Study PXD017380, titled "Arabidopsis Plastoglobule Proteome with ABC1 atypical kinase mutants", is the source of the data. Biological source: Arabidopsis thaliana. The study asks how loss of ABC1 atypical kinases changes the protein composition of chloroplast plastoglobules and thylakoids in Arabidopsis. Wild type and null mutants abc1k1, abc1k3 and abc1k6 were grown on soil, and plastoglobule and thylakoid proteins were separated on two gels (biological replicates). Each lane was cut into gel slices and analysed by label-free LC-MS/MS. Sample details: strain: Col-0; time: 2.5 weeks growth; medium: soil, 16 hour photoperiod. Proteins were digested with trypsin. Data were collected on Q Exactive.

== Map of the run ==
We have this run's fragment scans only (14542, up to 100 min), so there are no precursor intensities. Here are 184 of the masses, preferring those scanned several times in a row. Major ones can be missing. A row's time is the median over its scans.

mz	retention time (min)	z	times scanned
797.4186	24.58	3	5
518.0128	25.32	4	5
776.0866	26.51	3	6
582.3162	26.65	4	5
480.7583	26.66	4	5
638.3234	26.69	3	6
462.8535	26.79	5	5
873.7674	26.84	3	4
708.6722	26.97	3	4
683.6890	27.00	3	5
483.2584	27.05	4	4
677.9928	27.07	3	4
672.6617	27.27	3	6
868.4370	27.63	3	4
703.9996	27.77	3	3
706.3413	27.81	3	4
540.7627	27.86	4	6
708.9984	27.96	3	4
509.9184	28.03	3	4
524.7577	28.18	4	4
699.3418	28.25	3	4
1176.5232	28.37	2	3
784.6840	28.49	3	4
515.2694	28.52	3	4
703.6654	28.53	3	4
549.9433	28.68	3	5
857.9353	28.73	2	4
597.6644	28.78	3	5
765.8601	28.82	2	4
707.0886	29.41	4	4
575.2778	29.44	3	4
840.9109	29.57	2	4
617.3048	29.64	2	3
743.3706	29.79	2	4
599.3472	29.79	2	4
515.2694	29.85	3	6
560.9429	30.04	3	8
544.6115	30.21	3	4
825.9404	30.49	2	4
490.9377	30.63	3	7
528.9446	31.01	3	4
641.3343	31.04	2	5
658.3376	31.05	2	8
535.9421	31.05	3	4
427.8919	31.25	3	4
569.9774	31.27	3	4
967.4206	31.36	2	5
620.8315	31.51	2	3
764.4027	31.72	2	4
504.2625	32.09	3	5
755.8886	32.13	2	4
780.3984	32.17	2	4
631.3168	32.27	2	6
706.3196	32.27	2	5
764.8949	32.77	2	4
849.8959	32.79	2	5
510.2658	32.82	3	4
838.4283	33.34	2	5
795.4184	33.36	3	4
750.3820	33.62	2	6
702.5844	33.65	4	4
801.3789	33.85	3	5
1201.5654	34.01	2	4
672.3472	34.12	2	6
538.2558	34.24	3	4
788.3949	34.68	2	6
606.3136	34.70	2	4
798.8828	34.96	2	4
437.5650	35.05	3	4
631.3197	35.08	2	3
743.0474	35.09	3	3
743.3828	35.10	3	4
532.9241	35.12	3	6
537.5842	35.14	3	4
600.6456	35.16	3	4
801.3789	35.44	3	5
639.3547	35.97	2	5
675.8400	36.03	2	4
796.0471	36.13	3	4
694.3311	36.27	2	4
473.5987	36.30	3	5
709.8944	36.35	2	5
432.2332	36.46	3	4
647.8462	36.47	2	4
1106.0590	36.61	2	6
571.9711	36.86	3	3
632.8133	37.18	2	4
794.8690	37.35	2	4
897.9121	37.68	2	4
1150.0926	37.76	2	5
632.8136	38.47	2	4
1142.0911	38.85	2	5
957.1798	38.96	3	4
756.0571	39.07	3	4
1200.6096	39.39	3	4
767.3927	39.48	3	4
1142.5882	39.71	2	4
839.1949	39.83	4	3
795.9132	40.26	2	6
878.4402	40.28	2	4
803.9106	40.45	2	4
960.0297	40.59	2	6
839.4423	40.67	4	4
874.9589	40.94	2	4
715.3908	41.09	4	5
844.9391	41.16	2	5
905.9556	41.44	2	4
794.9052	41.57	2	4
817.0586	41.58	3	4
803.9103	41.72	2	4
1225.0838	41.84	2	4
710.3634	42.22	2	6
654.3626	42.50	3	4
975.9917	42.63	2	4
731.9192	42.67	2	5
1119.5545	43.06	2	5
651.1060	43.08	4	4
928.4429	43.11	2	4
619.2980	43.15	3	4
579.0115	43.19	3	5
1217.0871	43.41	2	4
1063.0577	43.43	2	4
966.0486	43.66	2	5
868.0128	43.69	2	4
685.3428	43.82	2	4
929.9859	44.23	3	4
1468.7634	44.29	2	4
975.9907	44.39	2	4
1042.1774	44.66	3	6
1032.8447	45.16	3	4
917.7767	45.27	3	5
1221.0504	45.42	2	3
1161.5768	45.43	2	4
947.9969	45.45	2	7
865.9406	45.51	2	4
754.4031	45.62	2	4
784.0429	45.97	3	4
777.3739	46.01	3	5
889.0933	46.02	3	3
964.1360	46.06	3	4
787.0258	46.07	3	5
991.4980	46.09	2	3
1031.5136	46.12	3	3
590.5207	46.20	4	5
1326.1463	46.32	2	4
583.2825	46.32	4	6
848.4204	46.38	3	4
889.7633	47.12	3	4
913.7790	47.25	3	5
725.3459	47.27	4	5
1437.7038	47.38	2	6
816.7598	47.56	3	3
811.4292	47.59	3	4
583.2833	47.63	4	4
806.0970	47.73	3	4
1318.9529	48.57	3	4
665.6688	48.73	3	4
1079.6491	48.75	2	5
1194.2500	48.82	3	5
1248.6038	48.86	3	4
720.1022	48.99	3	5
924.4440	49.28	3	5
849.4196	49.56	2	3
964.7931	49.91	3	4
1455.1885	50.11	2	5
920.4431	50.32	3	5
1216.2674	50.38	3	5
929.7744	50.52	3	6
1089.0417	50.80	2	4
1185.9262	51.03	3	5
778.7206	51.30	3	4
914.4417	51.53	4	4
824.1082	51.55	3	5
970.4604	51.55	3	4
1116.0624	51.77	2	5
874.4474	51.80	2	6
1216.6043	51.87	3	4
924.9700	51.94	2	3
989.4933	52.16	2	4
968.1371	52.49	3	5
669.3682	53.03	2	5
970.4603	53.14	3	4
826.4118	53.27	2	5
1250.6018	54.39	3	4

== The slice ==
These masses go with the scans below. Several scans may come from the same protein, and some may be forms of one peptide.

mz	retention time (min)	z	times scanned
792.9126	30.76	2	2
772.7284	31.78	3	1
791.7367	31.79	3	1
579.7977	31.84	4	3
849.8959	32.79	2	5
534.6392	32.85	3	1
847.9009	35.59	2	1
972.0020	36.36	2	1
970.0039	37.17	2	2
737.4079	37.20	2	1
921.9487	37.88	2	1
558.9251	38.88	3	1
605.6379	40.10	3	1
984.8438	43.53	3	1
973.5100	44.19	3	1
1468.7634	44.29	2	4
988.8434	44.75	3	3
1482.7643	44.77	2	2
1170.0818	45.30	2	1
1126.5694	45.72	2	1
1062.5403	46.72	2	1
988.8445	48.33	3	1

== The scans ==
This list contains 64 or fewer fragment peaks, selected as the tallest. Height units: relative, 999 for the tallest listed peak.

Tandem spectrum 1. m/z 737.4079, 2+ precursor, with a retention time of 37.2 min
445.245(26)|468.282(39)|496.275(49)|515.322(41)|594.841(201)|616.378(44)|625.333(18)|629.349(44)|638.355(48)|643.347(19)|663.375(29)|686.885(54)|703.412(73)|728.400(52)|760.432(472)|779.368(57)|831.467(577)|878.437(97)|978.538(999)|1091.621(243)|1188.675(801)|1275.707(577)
Explained peaks:
y6 616.378
y7 +S 703.412
y8 +G 760.432
y9 +A 831.467
y10 +F 978.538
y11 +I 1091.621
y12 +P 1188.675
y12++ 594.841
y13 +S 1275.707
y13++ 638.355
y14++ +P 686.885
b5 496.275
b6 +F 643.347
y13-H2O++ 629.349
b6-H2O 625.333
a5 468.282
precursor-H2O++ 728.400
internal-SPIF 445.245
Call: TPSPIFAGSTGGLLR
Match confidence: high

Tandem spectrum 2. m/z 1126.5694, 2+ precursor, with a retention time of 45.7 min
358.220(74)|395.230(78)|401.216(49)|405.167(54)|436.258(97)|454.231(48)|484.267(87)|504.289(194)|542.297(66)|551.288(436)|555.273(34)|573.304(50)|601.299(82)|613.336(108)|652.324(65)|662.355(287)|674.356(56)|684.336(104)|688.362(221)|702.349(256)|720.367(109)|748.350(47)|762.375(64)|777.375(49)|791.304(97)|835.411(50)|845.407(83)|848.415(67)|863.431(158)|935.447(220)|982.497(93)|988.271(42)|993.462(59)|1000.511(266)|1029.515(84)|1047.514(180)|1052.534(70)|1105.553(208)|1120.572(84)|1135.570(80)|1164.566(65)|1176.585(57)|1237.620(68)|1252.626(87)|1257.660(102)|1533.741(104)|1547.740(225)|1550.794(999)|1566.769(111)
Explained peaks:
y5 504.289
y7 +PS 688.362
y10 +PNT 1000.511
y15 1550.794
b5 454.231
b6 +F 601.299
b7 +T 702.349
b12 1252.626
y6-H2O 573.304
y10-H2O 982.497
b7-H2O 684.336
b11-NH3 1120.572
b15-NH3 1547.740
a7 674.356
internal-PSPI 395.230
internal-PPQL 436.258
internal-PSPIF 542.297
internal-PPQLD 551.288
internal-PSPIFA 613.336
Call: EAPVGFTPPQLDPNTPSPIFAG
Match confidence: fairly high

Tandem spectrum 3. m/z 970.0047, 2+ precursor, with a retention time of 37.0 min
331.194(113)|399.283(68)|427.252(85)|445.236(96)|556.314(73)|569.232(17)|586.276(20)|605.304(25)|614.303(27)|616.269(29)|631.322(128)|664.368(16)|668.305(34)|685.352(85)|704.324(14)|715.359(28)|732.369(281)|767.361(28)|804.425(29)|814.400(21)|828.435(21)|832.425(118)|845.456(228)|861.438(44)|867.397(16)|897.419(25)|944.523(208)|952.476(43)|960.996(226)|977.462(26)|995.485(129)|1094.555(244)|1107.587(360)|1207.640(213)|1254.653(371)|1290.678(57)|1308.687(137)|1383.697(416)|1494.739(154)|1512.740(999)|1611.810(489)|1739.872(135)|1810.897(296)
Explained peaks:
y5 631.322
y6 +T 732.369
y7 +I 845.456
y8 +V 944.523
y9 +Y 1107.587
y10 +F 1254.653
y11 +E 1383.697
y12 +E 1512.740
y13 +V 1611.810
y14 +Q 1739.872
y15 +A 1810.897
b5 556.314
b6 +E 685.352
b7 +F 832.425
b8 +Y 995.485
b9 +V 1094.555
b10 +I 1207.640
b11 +T 1308.687
y7-NH3 828.435
y14-H2O++ 861.438
b11-H2O 1290.678
a7 804.425
precursor-H2O++ 960.996
Call: KAQVEEFYVITWNSPK
Match confidence: high

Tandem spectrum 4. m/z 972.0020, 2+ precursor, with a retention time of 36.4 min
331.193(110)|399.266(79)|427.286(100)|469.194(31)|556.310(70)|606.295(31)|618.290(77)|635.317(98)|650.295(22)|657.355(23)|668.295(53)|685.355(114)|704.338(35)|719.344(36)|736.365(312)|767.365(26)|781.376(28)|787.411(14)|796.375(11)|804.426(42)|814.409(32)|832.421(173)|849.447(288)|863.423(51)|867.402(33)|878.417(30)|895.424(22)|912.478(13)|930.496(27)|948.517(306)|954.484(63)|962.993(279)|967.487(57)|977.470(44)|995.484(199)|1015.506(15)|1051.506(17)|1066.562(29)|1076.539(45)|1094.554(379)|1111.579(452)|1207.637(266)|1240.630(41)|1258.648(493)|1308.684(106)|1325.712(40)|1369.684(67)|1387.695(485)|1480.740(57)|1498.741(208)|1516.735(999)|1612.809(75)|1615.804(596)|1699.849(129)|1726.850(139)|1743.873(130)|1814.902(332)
Against scan 3, the neutral mass is about 3.99 Da heavier. Recurring here: that scan's b5, b6, b7, b8, b9, b10 and b11. Shifted by that mass: that scan's y5 to 635.317, y6 to 736.365, y7 to 849.447, y8 to 948.517, y9 to 1111.579.
Explained peaks:
y5 635.317
y6 +T 736.365
y7 +I 849.447
y8 +V 948.517
y9 +Y 1111.579
y10 +F 1258.648
y11 +E 1387.695
y12 +E 1516.735
y13 +V 1615.804
y14 +Q 1743.873
y15 +A 1814.902
b5 556.310
b6 +E 685.355
b7 +F 832.421
b8 +Y 995.484
b9 +V 1094.554
b10 +I 1207.637
b11 +T 1308.684
b13 +W(+3.99)N 1612.809
b14 +S 1699.849
y5-NH3 618.290
y6-NH3 719.344
y10-H2O 1240.630
y11-H2O 1369.684
y14-NH3 1726.850
y14-H2O++ 863.423
b7-H2O 814.409
b8-H2O 977.470
b9-H2O 1076.539
b12-H2O 1480.740
a6 657.355
a7 804.426
a8 967.487
a9 1066.562
precursor-H2O++ 962.993
Call: KAQVEEFYVITW(+3.99)NSPK
Match confidence: fairly high

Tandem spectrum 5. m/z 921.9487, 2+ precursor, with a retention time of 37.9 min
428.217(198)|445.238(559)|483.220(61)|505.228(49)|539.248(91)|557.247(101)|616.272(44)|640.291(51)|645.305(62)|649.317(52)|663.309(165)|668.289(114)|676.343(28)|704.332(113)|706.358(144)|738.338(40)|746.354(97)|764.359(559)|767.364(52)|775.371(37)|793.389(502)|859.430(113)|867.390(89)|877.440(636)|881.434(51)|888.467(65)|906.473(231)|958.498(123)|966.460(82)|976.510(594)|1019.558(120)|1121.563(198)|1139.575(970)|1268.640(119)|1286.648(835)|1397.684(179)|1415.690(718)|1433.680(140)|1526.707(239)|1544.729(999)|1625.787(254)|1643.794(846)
Explained peaks:
y4 445.238
y5 +W(+31.99) 663.309
y6 +T 764.359
y7 +I 877.440
y8 +V 976.510
y9 +Y 1139.575
y10 +F 1286.648
y11 +E 1415.690
y12 +E 1544.729
y13 +V 1643.794
b4 428.217
b6 +EF 704.332
b7 +Y 867.390
b8 +V 966.460
y5-H2O 645.305
y6-H2O 746.354
y7-H2O 859.430
y8-H2O 958.498
y9-H2O 1121.563
y10-H2O 1268.640
y11-H2O 1397.684
y12-H2O 1526.707
y13-H2O 1625.787
b5-H2O 539.248
internal-VEEF 505.228
Call: AQVEEFYVITW(+31.99)NSPK
Match confidence: fairly high

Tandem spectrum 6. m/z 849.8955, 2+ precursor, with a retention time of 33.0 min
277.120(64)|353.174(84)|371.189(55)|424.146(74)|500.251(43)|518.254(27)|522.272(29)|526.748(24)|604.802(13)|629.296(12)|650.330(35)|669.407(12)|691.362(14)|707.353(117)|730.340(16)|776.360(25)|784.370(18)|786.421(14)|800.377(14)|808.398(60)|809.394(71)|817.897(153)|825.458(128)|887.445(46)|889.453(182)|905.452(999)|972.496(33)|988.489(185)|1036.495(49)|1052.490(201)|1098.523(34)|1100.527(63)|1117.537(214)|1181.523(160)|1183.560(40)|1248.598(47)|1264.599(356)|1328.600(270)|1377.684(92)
Explained peaks:
y4 522.272
y6 +GA 650.330
y7 +G 707.353
y8 +T 808.398
y9 +P 905.452
y10 +M(+15.99) 1052.490
y10++ 526.748
y11 +E 1181.523
y12 +F 1328.600
b3 +EQI 371.189
y9-H2O 887.445
y10-CH4SO 988.489
y11-CH4SO 1117.537
y12-CH4SO 1264.599
y13-CH4SO 1377.684
b4-H2O 500.251
b5-H2O 629.296
b6-CH4SO 730.340
precursor-CH4SO++ 817.897
internal-FE 277.120
Call: EQIFEM(+15.99)PTGGAAIM(+31.99)R
Match confidence: fairly high

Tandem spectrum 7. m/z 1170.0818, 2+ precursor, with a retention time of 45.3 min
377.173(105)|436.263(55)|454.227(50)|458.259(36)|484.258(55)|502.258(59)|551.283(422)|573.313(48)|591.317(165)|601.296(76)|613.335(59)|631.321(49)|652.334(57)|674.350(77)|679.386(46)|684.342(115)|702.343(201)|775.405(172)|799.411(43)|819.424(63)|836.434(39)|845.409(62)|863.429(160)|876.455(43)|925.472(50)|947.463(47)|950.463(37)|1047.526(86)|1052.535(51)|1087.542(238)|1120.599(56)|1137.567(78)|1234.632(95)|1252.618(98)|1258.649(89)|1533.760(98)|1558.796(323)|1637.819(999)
Relative to scan 2, the neutral mass is about 87.02 Da heavier. The peaks in common include that scan's b5, b6, b7 and b12. Shifted by that mass: that scan's y5 to 591.317 (y6 here), y7 to 775.405 (y8 here), y10 to 1087.542 (y11 here), y15 to 1637.819 (y16 here).
Explained peaks:
y6 591.317
y8 +PS 775.405
y9 +T 876.455
y11 +PN 1087.542
y16 1637.819
b5 454.227
b6 +F 601.296
b7 +T 702.343
b8 +P 799.411
b12 1252.618
y6-H2O 573.313
b7-H2O 684.342
b12-H2O 1234.632
a7 674.350
internal-PPQLD 551.283
internal-PSPIFA 613.335
Call: EAPVGFTPPQLDPNTPSPIFAGS
Match confidence: fairly high

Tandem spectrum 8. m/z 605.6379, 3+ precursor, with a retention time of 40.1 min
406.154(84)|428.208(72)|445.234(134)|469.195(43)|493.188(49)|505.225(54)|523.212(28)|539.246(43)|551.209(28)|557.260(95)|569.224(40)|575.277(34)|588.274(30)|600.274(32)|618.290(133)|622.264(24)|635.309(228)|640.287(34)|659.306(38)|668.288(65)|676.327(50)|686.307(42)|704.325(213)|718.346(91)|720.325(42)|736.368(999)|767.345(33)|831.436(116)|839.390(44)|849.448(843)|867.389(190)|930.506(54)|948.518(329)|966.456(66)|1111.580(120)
Relative to scan 4, the neutral mass is about 128.10 Da lighter. Recurring here: scan 4's y5, y6, y7, y8 and y9. Shifted by that mass: scan 4's b5 to 428.208 (b4 here), b6 to 557.260 (b5 here), b7 to 704.325 (b6 here), b8 to 867.389 (b7 here), b9 to 966.456 (b8 here).
Explained peaks:
y5 635.309
y6 +T 736.368
y7 +I 849.448
y8 +V 948.518
y9 +Y 1111.580
b4 428.208
b5 +E 557.260
b6 +F 704.325
b7 +Y 867.389
b8 +V 966.456
y5-NH3 618.290
y6-H2O 718.346
y7-H2O 831.436
y8-H2O 930.506
b5-H2O 539.246
b6-H2O 686.307
a6 676.327
a7 839.390
internal-EEFY 569.224
Call: AQVEEFYVITW(+3.99)NSPK
Match confidence: fairly high

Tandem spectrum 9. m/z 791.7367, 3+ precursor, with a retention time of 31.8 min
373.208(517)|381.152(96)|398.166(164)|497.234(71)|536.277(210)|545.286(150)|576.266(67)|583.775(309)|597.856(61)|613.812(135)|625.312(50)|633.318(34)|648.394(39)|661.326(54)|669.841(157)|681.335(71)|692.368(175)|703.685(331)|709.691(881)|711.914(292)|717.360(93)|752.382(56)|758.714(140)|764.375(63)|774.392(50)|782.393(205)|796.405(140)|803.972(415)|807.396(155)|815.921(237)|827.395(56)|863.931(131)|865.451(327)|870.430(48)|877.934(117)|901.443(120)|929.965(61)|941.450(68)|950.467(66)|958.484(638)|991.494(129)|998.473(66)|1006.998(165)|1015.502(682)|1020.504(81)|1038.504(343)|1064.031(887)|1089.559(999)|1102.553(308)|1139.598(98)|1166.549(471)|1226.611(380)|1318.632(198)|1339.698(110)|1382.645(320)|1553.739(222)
Explained peaks:
y3 +PEK 373.208
y4 +Y 536.277
y6 +GV 692.368
y7 +D 807.396
y9 +PK(+57.02) 1089.559
y9++ 545.286
y10 +H 1226.611
y10++ 613.812
y11 +L 1339.698
y13++ +QY 815.921
y14++ +V 865.451
y15++ +E 929.965
y16++ +G 958.484
y17++ +N 1015.502
y18++ +P 1064.031
y18+++ 709.691
y19+++ +F 758.714
y17-NH3++ 1006.998
internal-PNGE 398.166
internal-PNGEV 497.234
internal-PK(+57.02)DGVY 717.360
Call: VFPNGEVQYLHPK(+57.02)DGVYPEK
Match confidence: medium

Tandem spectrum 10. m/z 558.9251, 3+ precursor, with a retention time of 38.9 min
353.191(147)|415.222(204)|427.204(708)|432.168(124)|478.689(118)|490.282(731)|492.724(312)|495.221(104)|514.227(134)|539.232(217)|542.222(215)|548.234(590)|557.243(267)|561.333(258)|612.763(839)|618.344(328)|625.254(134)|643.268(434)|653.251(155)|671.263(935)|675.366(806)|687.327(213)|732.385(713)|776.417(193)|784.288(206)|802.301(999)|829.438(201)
Explained peaks:
y4 490.282
y6 +GA 618.344
y7 +G 675.366
y8 +T 776.417
b4 542.222
b5 +E 671.263
b6 +M 802.301
b5-H2O 653.251
b6-H2O 784.288
a4 514.227
a5 643.268
Call: EQIFEMPTGGAAIMR with an aluminium ion in place of three protons (+23.958 Da); the site is not settled
Match confidence: fairly high

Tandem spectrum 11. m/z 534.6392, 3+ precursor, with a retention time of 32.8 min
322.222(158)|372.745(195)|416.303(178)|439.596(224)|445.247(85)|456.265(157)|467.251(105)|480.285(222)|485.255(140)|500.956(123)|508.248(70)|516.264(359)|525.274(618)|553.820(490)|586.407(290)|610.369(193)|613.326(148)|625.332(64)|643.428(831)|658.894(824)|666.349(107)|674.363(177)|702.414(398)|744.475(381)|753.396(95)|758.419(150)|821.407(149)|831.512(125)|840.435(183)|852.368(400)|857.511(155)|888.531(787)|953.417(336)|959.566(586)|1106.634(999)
Compared with scan 1, this peptide measures about 128.09 Da heavier. Shifted by that mass: that scan's y6 to 744.475 (y7 here), y7 to 831.512 (y8 here), y8 to 888.531 (y9 here), y9 to 959.566 (y10 here), y10 to 1106.634 (y11 here).
Explained peaks:
y3 +LRK 416.303
y5 +GL 586.407
y6 +G 643.428
y6++ 322.222
y7 +T 744.475
y7++ 372.745
y8 +S 831.512
y9 +G 888.531
y10 +A 959.566
y10++ 480.285
y11 +F 1106.634
y11++ 553.820
y12++ +I 610.369
y13++ +P 658.894
y13+++ 439.596
y14++ +S 702.414
y15+++ +P 500.956
b6-H2O 625.332
b8-H2O 753.396
b9-H2O 840.435
internal-SPIF 445.247
Call: TPSPIFAGSTGGLLRK
Match confidence: high

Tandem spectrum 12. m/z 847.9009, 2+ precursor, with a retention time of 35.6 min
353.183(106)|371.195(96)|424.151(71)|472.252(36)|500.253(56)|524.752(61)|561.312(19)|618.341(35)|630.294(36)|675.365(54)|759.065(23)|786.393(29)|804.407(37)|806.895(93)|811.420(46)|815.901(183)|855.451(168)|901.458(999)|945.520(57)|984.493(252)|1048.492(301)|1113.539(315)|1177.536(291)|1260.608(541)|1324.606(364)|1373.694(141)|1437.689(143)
Compared with scan 6, the neutral mass is about 3.99 Da lighter. The peaks in common include scan 6's b3. Shifted by that mass, divided by the ion's charge: scan 6's y8 to 804.407, y9 to 901.458, y10 to 1048.492, y10++ to 524.752, y11 to 1177.536.
Explained peaks:
y6 618.341
y7 +G 675.365
y8 +T(+27.99) 804.407
y9 +P 901.458
y10 +M(+15.99) 1048.492
y10++ 524.752
y11 +E 1177.536
y12 +F 1324.606
y13 +I 1437.689
b3 +EQI 371.195
y8-H2O 786.393
y10-CH4SO 984.493
y11-CH4SO 1113.539
y12-CH4SO 1260.608
y13-CH4SO 1373.694
b3-H2O 353.183
b4-H2O 500.253
precursor-CH4SO++ 815.901
Call: EQIFEM(+15.99)PT(+27.99)GGAAIMR
Match confidence: fairly high

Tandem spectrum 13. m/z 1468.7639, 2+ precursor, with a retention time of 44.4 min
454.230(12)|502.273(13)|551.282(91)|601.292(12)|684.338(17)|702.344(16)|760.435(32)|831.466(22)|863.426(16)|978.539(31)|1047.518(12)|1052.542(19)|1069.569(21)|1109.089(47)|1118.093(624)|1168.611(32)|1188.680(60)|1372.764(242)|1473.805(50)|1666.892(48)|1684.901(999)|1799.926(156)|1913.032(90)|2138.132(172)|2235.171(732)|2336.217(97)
Against scan 7, this peptide measures about 597.36 Da heavier. Shared peaks include scan 7's b5, b6 and b7. Moved by the same mass: scan 7's y6 to 1188.680 (y12 here), y8 to 1372.764 (y14 here), y9 to 1473.805 (y15 here), y11 to 1684.901 (y17 here), y16 to 2235.171 (y22 here).
Explained peaks:
y8 760.435
y9 +A 831.466
y10 +F 978.539
y12 +PI 1188.680
y14 +PS 1372.764
y15 +T 1473.805
y17 +PN 1684.901
y18 +D 1799.926
y19 +L 1913.032
y21 +PQ 2138.132
y21++ 1069.569
y22 +P 2235.171
y22++ 1118.093
y23 +T 2336.217
y23++ 1168.611
b5 454.230
b6 +F 601.292
b7 +T 702.344
y17-H2O 1666.892
y22-H2O++ 1109.089
b7-H2O 684.338
internal-PPQLD 551.282
Call: EAPVGFTPPQLDPNTPSPIFAGSTGGLLR
Match confidence: fairly high

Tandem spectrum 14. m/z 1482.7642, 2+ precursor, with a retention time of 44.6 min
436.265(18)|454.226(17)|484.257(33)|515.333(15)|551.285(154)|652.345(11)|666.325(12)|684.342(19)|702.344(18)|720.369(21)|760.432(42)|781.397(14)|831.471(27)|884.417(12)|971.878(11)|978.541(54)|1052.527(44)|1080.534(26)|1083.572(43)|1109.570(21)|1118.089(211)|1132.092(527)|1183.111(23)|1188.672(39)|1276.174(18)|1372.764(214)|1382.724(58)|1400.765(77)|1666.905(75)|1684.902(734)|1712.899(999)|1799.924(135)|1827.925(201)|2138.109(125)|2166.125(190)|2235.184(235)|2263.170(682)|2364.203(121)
Explained peaks:
y5 515.333
y8 +GST 760.432
y9 +A 831.471
y10 +F 978.541
y12 +PI 1188.672
y14 +PS 1372.764
y17 +PNT(+27.99) 1712.899
y18 +D 1827.925
y21 +PQL 2166.125
y21++ 1083.572
y22 +P 2263.170
y22++ 1132.092
y23 +T 2364.203
y27++ 1382.724
b5 454.226
b7 +FT 702.344
b7-H2O 684.342
b8-H2O 781.397
internal-PPQLD 551.285
Call: EAPVGFTPPQLDPNT(+27.99)PSPIFAGSTGGLLR
Match confidence: very low
Other candidates: EAPVGFTPPQLDPNTPS(+27.99)PIFAGSTGGLLR (very low)
The doubt is over which residue is modified.

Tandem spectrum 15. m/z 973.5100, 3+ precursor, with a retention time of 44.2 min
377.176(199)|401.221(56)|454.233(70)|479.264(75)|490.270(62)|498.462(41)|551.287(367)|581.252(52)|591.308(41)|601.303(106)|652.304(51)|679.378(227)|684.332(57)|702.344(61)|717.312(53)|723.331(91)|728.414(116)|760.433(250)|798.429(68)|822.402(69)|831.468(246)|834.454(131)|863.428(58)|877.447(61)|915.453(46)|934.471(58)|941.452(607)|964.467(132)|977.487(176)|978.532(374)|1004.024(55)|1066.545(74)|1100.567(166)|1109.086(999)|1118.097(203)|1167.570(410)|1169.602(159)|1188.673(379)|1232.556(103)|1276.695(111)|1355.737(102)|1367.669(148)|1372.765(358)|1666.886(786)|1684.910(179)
Explained peaks:
y8 760.433
y9 +A 831.468
y10 +F 978.532
y12 +PI 1188.673
y14 +PS 1372.765
y17 +PNT 1684.910
y22++ 1109.086
b5 454.233
b6 +F 601.303
b7 +T 702.344
y14-NH3 1355.737
y15-H2O++ 728.414
y17-H2O 1666.886
y17-NH3++ 834.454
y22-NH3++ 1100.567
b7-H2O 684.332
internal-PVGF 401.221
Call: EAPVGFTPPQLD(-18.01)PNTPSPIFAGSTGGLLR
Match confidence: very low
Other candidates: EAPVGFTPPQLDPNT(-18.01)PSPIFAGSTGGLLR (very low)
The doubt is over which residue is modified.

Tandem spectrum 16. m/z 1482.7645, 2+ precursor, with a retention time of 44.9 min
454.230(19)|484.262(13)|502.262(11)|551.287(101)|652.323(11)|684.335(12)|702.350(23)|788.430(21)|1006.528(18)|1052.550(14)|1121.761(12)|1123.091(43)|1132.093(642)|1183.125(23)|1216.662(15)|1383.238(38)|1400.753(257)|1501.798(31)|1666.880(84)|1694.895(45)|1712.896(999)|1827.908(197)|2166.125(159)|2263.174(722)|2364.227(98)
Explained peaks:
y8 788.430
y10 +FA 1006.528
y12 +PI 1216.662
y14 +PS 1400.753
y15 +T 1501.798
y17 +PN 1712.896
y18 +D 1827.908
y21 +PQL 2166.125
y22 +P 2263.174
y22++ 1132.093
y23 +T 2364.227
b5 454.230
b7 +FT 702.350
y17-H2O 1694.895
y22-H2O++ 1123.091
b7-H2O 684.335
internal-PPQLD 551.287
Call: EAPVGFTPPQLDPNTPSPIFAGS(+27.99)TGGLLR
Match confidence: very low
Other candidates: EAPVGFTPPQLDPNTPSPIFAGST(+27.99)GGLLR (very low)
The doubt is over which residue is modified.

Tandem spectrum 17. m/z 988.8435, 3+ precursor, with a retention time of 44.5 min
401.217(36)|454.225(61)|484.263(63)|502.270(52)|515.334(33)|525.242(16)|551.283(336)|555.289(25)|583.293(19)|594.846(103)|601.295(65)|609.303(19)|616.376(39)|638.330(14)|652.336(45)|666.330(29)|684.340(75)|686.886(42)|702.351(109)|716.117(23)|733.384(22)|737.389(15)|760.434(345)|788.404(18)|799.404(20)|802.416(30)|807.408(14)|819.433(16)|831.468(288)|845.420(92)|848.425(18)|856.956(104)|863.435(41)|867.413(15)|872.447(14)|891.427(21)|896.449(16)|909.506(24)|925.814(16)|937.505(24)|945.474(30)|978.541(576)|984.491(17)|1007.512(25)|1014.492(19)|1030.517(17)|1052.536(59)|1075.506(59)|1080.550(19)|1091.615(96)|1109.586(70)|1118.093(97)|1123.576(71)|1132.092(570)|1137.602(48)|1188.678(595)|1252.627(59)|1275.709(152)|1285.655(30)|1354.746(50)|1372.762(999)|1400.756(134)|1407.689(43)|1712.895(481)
Against scan 13, the neutral mass is about 28.00 Da heavier. The peaks in common include that scan's b5, b6, b7, y8, y9, y10, y12 and y14. Shifted by that mass, divided by the ion's charge: scan 13's y17 to 1712.895, y22++ to 1132.092.
Explained peaks:
y5 515.334
y6 +T 616.376
y8 +GS 760.434
y9 +A 831.468
y10 +F 978.541
y11 +I 1091.615
y12 +P 1188.678
y12++ 594.846
y13 +S 1275.709
y14 +P 1372.762
y14++ 686.886
y17 +PNT(+27.99) 1712.895
y17++ 856.956
y22++ 1132.092
b5 454.225
b6 +F 601.295
b7 +T 702.351
b8 +P 799.404
b9 +P 896.449
b11 +QL 1137.602
b12 +D 1252.627
y14-H2O 1354.746
y17-NH3++ 848.425
y22-NH3++ 1123.576
b6-H2O 583.293
b7-H2O 684.340
internal-PVGF 401.217
internal-PVGFT 502.270
internal-PPQLD 551.283
Call: EAPVGFTPPQLDPNT(+27.99)PSPIFAGSTGGLLR
Match confidence: fairly high

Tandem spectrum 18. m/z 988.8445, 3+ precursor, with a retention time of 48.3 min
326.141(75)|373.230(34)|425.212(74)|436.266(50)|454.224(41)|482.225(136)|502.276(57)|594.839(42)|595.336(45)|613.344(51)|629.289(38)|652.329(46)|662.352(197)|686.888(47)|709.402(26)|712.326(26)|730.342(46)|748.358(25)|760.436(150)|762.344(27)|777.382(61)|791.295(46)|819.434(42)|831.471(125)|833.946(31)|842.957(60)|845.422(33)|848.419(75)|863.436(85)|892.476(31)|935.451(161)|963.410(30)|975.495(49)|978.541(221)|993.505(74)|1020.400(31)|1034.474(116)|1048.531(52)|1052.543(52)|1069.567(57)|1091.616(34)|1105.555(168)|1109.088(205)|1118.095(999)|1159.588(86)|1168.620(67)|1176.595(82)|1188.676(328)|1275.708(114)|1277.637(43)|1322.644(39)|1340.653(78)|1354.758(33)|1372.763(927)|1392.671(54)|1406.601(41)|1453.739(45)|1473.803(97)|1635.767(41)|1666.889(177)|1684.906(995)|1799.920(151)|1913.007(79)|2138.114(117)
Same precursor as scan 17, but 4 min later. A modification may sit on another residue here, which would move the fragments between the two sites. Shared peaks include scan 17's y9, y10, y11, y12, y12++, y13, y14 and y14++.
Explained peaks:
y8 760.436
y9 +A 831.471
y10 +F 978.541
y11 +I 1091.616
y12 +P 1188.676
y12++ 594.839
y13 +S 1275.708
y14 +P 1372.763
y14++ 686.888
y15 +T 1473.803
y17 +PN 1684.906
y17++ 842.957
y18 +D 1799.920
y19 +L 1913.007
y21 +PQ 2138.114
y21++ 1069.567
y22++ +P 1118.095
y23++ +T 1168.620
b3 +(+27.99)-EAP 326.141
b5 +VG 482.225
b6 +F 629.289
b7 +T 730.342
y14-H2O 1354.758
y17-H2O 1666.889
y17-H2O++ 833.946
y22-H2O++ 1109.088
b7-H2O 712.326
y12++ iso1 595.336
Call: (+27.99)-EAPVGFTPPQLDPNTPSPIFAGSTGGLLR
Match confidence: fairly high

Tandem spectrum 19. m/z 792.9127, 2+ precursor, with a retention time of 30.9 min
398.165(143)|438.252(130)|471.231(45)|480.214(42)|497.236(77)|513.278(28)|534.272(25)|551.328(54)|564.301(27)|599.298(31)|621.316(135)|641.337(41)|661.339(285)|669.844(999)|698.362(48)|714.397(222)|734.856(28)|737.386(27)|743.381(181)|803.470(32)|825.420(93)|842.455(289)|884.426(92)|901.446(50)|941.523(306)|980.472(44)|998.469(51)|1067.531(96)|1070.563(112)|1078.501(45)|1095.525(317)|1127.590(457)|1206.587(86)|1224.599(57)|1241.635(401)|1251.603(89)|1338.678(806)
Explained peaks:
y3 +H(+57.02)PK 438.252
y4 +L 551.328
y5 +Y 714.397
y6 +Q 842.455
y7 +V 941.523
y8 +E 1070.563
y9 +G 1127.590
y9++ 564.301
y10 +N 1241.635
y10++ 621.316
y11 +P 1338.678
y11++ 669.844
b7 743.381
y6-NH3 825.420
y10-NH3 1224.599
y11-NH3++ 661.339
y12-NH3++ 734.856
internal-PNGE 398.165
internal-PNGEV 497.236
internal-QYLH(+57.02) 599.298
Call: VFPNGEVQYLH(+57.02)PK
Match confidence: medium
Other candidates: VFPNGEVQYLHPK(+57.02) (very low)
The doubt is over which residue is modified.

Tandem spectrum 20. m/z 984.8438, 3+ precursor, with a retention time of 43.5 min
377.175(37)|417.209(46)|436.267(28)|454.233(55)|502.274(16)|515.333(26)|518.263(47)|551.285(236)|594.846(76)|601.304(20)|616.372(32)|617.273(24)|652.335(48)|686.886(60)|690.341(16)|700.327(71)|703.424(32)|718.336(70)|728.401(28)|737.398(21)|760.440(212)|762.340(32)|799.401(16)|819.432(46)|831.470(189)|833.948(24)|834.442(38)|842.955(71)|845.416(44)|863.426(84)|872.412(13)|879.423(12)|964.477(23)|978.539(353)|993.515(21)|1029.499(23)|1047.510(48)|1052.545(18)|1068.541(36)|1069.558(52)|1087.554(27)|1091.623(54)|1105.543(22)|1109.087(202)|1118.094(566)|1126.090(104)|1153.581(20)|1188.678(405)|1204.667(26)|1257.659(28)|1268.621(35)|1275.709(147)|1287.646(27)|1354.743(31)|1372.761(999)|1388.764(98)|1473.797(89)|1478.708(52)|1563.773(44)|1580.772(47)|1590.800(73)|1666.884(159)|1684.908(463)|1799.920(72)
Explained peaks: none made
Call: not identified

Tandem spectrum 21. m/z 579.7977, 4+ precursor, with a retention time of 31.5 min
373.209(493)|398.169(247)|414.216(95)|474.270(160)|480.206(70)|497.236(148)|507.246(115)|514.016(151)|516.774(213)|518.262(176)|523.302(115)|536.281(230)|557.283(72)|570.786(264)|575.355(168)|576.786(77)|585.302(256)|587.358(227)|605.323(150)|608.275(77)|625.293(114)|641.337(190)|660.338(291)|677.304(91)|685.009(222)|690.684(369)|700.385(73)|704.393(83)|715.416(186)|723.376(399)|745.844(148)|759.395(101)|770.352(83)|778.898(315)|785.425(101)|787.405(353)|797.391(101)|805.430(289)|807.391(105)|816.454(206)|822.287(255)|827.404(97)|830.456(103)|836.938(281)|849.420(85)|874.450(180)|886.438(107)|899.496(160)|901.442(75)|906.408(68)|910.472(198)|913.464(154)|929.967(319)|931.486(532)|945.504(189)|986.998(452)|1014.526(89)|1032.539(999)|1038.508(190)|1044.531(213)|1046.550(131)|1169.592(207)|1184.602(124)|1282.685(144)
Explained peaks:
y3 +PEK 373.209
y4 +Y 536.281
y7 +DGV 807.391
y9 +PK 1032.539
y9++ 516.774
y10 +H 1169.592
y10++ 585.302
y11 +L 1282.685
y12++ +Y 723.376
y13++ +Q 787.405
y14++ +V 836.938
y16++ +GE 929.967
y17++ +N 986.998
y18+++ +P 690.684
y4-H2O 518.262
y9-H2O 1014.526
y10-NH3++ 576.786
y13-NH3++ 778.898
internal-PNGE 398.169
internal-YLH 414.216
internal-PNGEV 497.236
internal-PNGEVQ 625.293
internal-PKDGVY 660.338
Call: VFPNGEVQYLHPKDGVYPEK
Match confidence: high

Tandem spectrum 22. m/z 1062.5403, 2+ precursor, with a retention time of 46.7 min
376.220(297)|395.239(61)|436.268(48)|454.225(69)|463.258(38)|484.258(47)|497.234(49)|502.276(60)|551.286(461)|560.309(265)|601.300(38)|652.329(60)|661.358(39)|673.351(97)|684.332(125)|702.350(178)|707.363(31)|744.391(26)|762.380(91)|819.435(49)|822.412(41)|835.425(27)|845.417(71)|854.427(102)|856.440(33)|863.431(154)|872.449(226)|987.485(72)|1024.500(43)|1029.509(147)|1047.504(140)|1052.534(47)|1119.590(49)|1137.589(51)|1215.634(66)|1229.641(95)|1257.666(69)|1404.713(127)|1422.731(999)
Against scan 2, this peptide measures about 128.06 Da lighter. Recurring here: scan 2's b5, b6 and b7. Moved by the same mass: scan 2's y5 to 376.220 (y3 here), y7 to 560.309 (y5 here), y10 to 872.449 (y8 here), y15 to 1422.731 (y13 here).
Explained peaks:
y3 +PIF 376.220
y4 +S 463.258
y5 +P 560.309
y6 +T 661.358
y8 +PN 872.449
y9 +D 987.485
y13 1422.731
b5 454.225
b6 +F 601.300
b7 +T 702.350
b10 +PPQ 1024.500
b11 +L 1137.589
y8-H2O 854.427
y13-H2O 1404.713
b7-H2O 684.332
b11-H2O 1119.590
internal-PNTPS 497.234
internal-PPQLD 551.286
Call: EAPVGFTPPQLDPNTPSPIF
Match confidence: high

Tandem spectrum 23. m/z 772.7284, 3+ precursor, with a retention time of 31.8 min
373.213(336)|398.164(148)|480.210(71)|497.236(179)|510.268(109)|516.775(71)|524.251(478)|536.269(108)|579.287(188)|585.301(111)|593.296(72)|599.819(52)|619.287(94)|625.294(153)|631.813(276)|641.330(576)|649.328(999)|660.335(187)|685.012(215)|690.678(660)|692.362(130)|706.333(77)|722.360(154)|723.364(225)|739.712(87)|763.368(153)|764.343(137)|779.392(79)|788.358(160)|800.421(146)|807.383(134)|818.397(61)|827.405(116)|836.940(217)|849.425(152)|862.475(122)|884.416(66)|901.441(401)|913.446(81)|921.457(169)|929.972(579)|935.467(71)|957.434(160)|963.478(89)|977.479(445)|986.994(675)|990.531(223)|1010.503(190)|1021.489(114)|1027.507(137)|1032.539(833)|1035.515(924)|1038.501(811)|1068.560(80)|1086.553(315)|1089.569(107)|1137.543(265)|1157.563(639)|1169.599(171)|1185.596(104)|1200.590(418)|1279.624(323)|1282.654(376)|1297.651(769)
The same neutral mass as scan 21, at another charge and at about the same time. Shared peaks include scan 21's y9++, y10, y10++, y12++, y14++, y16++, y17++ and y18+++.
Explained peaks:
y3 +PEK 373.213
y4 +Y 536.269
y6 +GV 692.362
y7 +D 807.383
y8 +K 935.467
y9 +P 1032.539
y9++ 516.775
y10 +H 1169.599
y10++ 585.301
y11 +L 1282.654
y12++ +Y 723.364
y14++ +VQ 836.940
y16++ +GE 929.972
y17++ +N 986.994
y18++ +P 1035.515
y18+++ 690.678
y16-NH3++ 921.457
b17-H2O++ 963.478
internal-PNGE 398.164
internal-PNGEV 497.236
internal-PNGEVQ 625.294
internal-PKDGVY 660.335
Call: VFPNGEVQYLHPKDGVYPEK
Match confidence: high

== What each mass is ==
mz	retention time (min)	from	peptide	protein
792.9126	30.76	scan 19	VFPNGEVQYLH(+57.02)PK (uncertain)	psaD1 (or a close relative), if the peptide is right
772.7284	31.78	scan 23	VFPNGEVQYLHPKDGVYPEK	psaD1 (or a close relative)
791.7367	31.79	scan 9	VFPNGEVQYLHPK(+57.02)DGVYPEK (uncertain)	psaD1 (or a close relative), if the peptide is right
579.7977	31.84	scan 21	VFPNGEVQYLHPKDGVYPEK	psaD1 (or a close relative)
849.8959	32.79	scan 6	EQIFEM(+15.99)PTGGAAIM(+31.99)R	psaD1 (or a close relative)
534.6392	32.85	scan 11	TPSPIFAGSTGGLLRK	psaD1 (or a close relative)
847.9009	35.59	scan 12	EQIFEM(+15.99)PT(+27.99)GGAAIMR	psaD1 (or a close relative)
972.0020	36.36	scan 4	KAQVEEFYVITW(+3.99)NSPK	psaD1 (or a close relative)
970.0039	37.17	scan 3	KAQVEEFYVITWNSPK	psaD1 (or a close relative)
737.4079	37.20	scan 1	TPSPIFAGSTGGLLR	psaD1 (or a close relative)
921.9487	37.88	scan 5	AQVEEFYVITW(+31.99)NSPK	psaD1 (or a close relative)
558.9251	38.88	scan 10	EQIFEMPTGGAAIMR, carrying an aluminium ion in place of three protons (+23.958 Da) at an undetermined site	psaD1 (or a close relative)
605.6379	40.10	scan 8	AQVEEFYVITW(+3.99)NSPK	psaD1 (or a close relative)
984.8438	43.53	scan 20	unlabelled	-
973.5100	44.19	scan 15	EAPVGFTPPQLD(-18.01)PNTPSPIFAGSTGGLLR (only a guess)	psaD1 (or a close relative), if the peptide is right
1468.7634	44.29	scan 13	EAPVGFTPPQLDPNTPSPIFAGSTGGLLR	psaD1 (or a close relative)
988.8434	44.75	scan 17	EAPVGFTPPQLDPNT(+27.99)PSPIFAGSTGGLLR	psaD1 (or a close relative)
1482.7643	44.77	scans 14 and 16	EAPVGFTPPQLDPNTPSPIFAGS(+27.99)TGGLLR (only a guess)	psaD1 (or a close relative), if the peptide is right
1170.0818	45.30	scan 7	EAPVGFTPPQLDPNTPSPIFAGS	psaD1 (or a close relative)
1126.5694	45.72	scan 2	EAPVGFTPPQLDPNTPSPIFAG	psaD1 (or a close relative)
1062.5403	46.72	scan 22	EAPVGFTPPQLDPNTPSPIF	psaD1 (or a close relative)
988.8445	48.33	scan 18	(+27.99)-EAPVGFTPPQLDPNTPSPIFAGSTGGLLR	psaD1 (or a close relative)

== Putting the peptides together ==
- Scans 1, 2, 3, 4, 5, 6, 7, 8, 10, 11, 12, 13, 17, 18, 21, 22 and 23: 10 peptides of Photosystem I reaction center subunit II-1, chloroplastic (psaD1, Q9S7H1). These scans cover residues 62-121 and 155-174 of its 208 residues. Each could also come from a close relative. Scans 9, 14, 15, 16 and 19 may belong here too.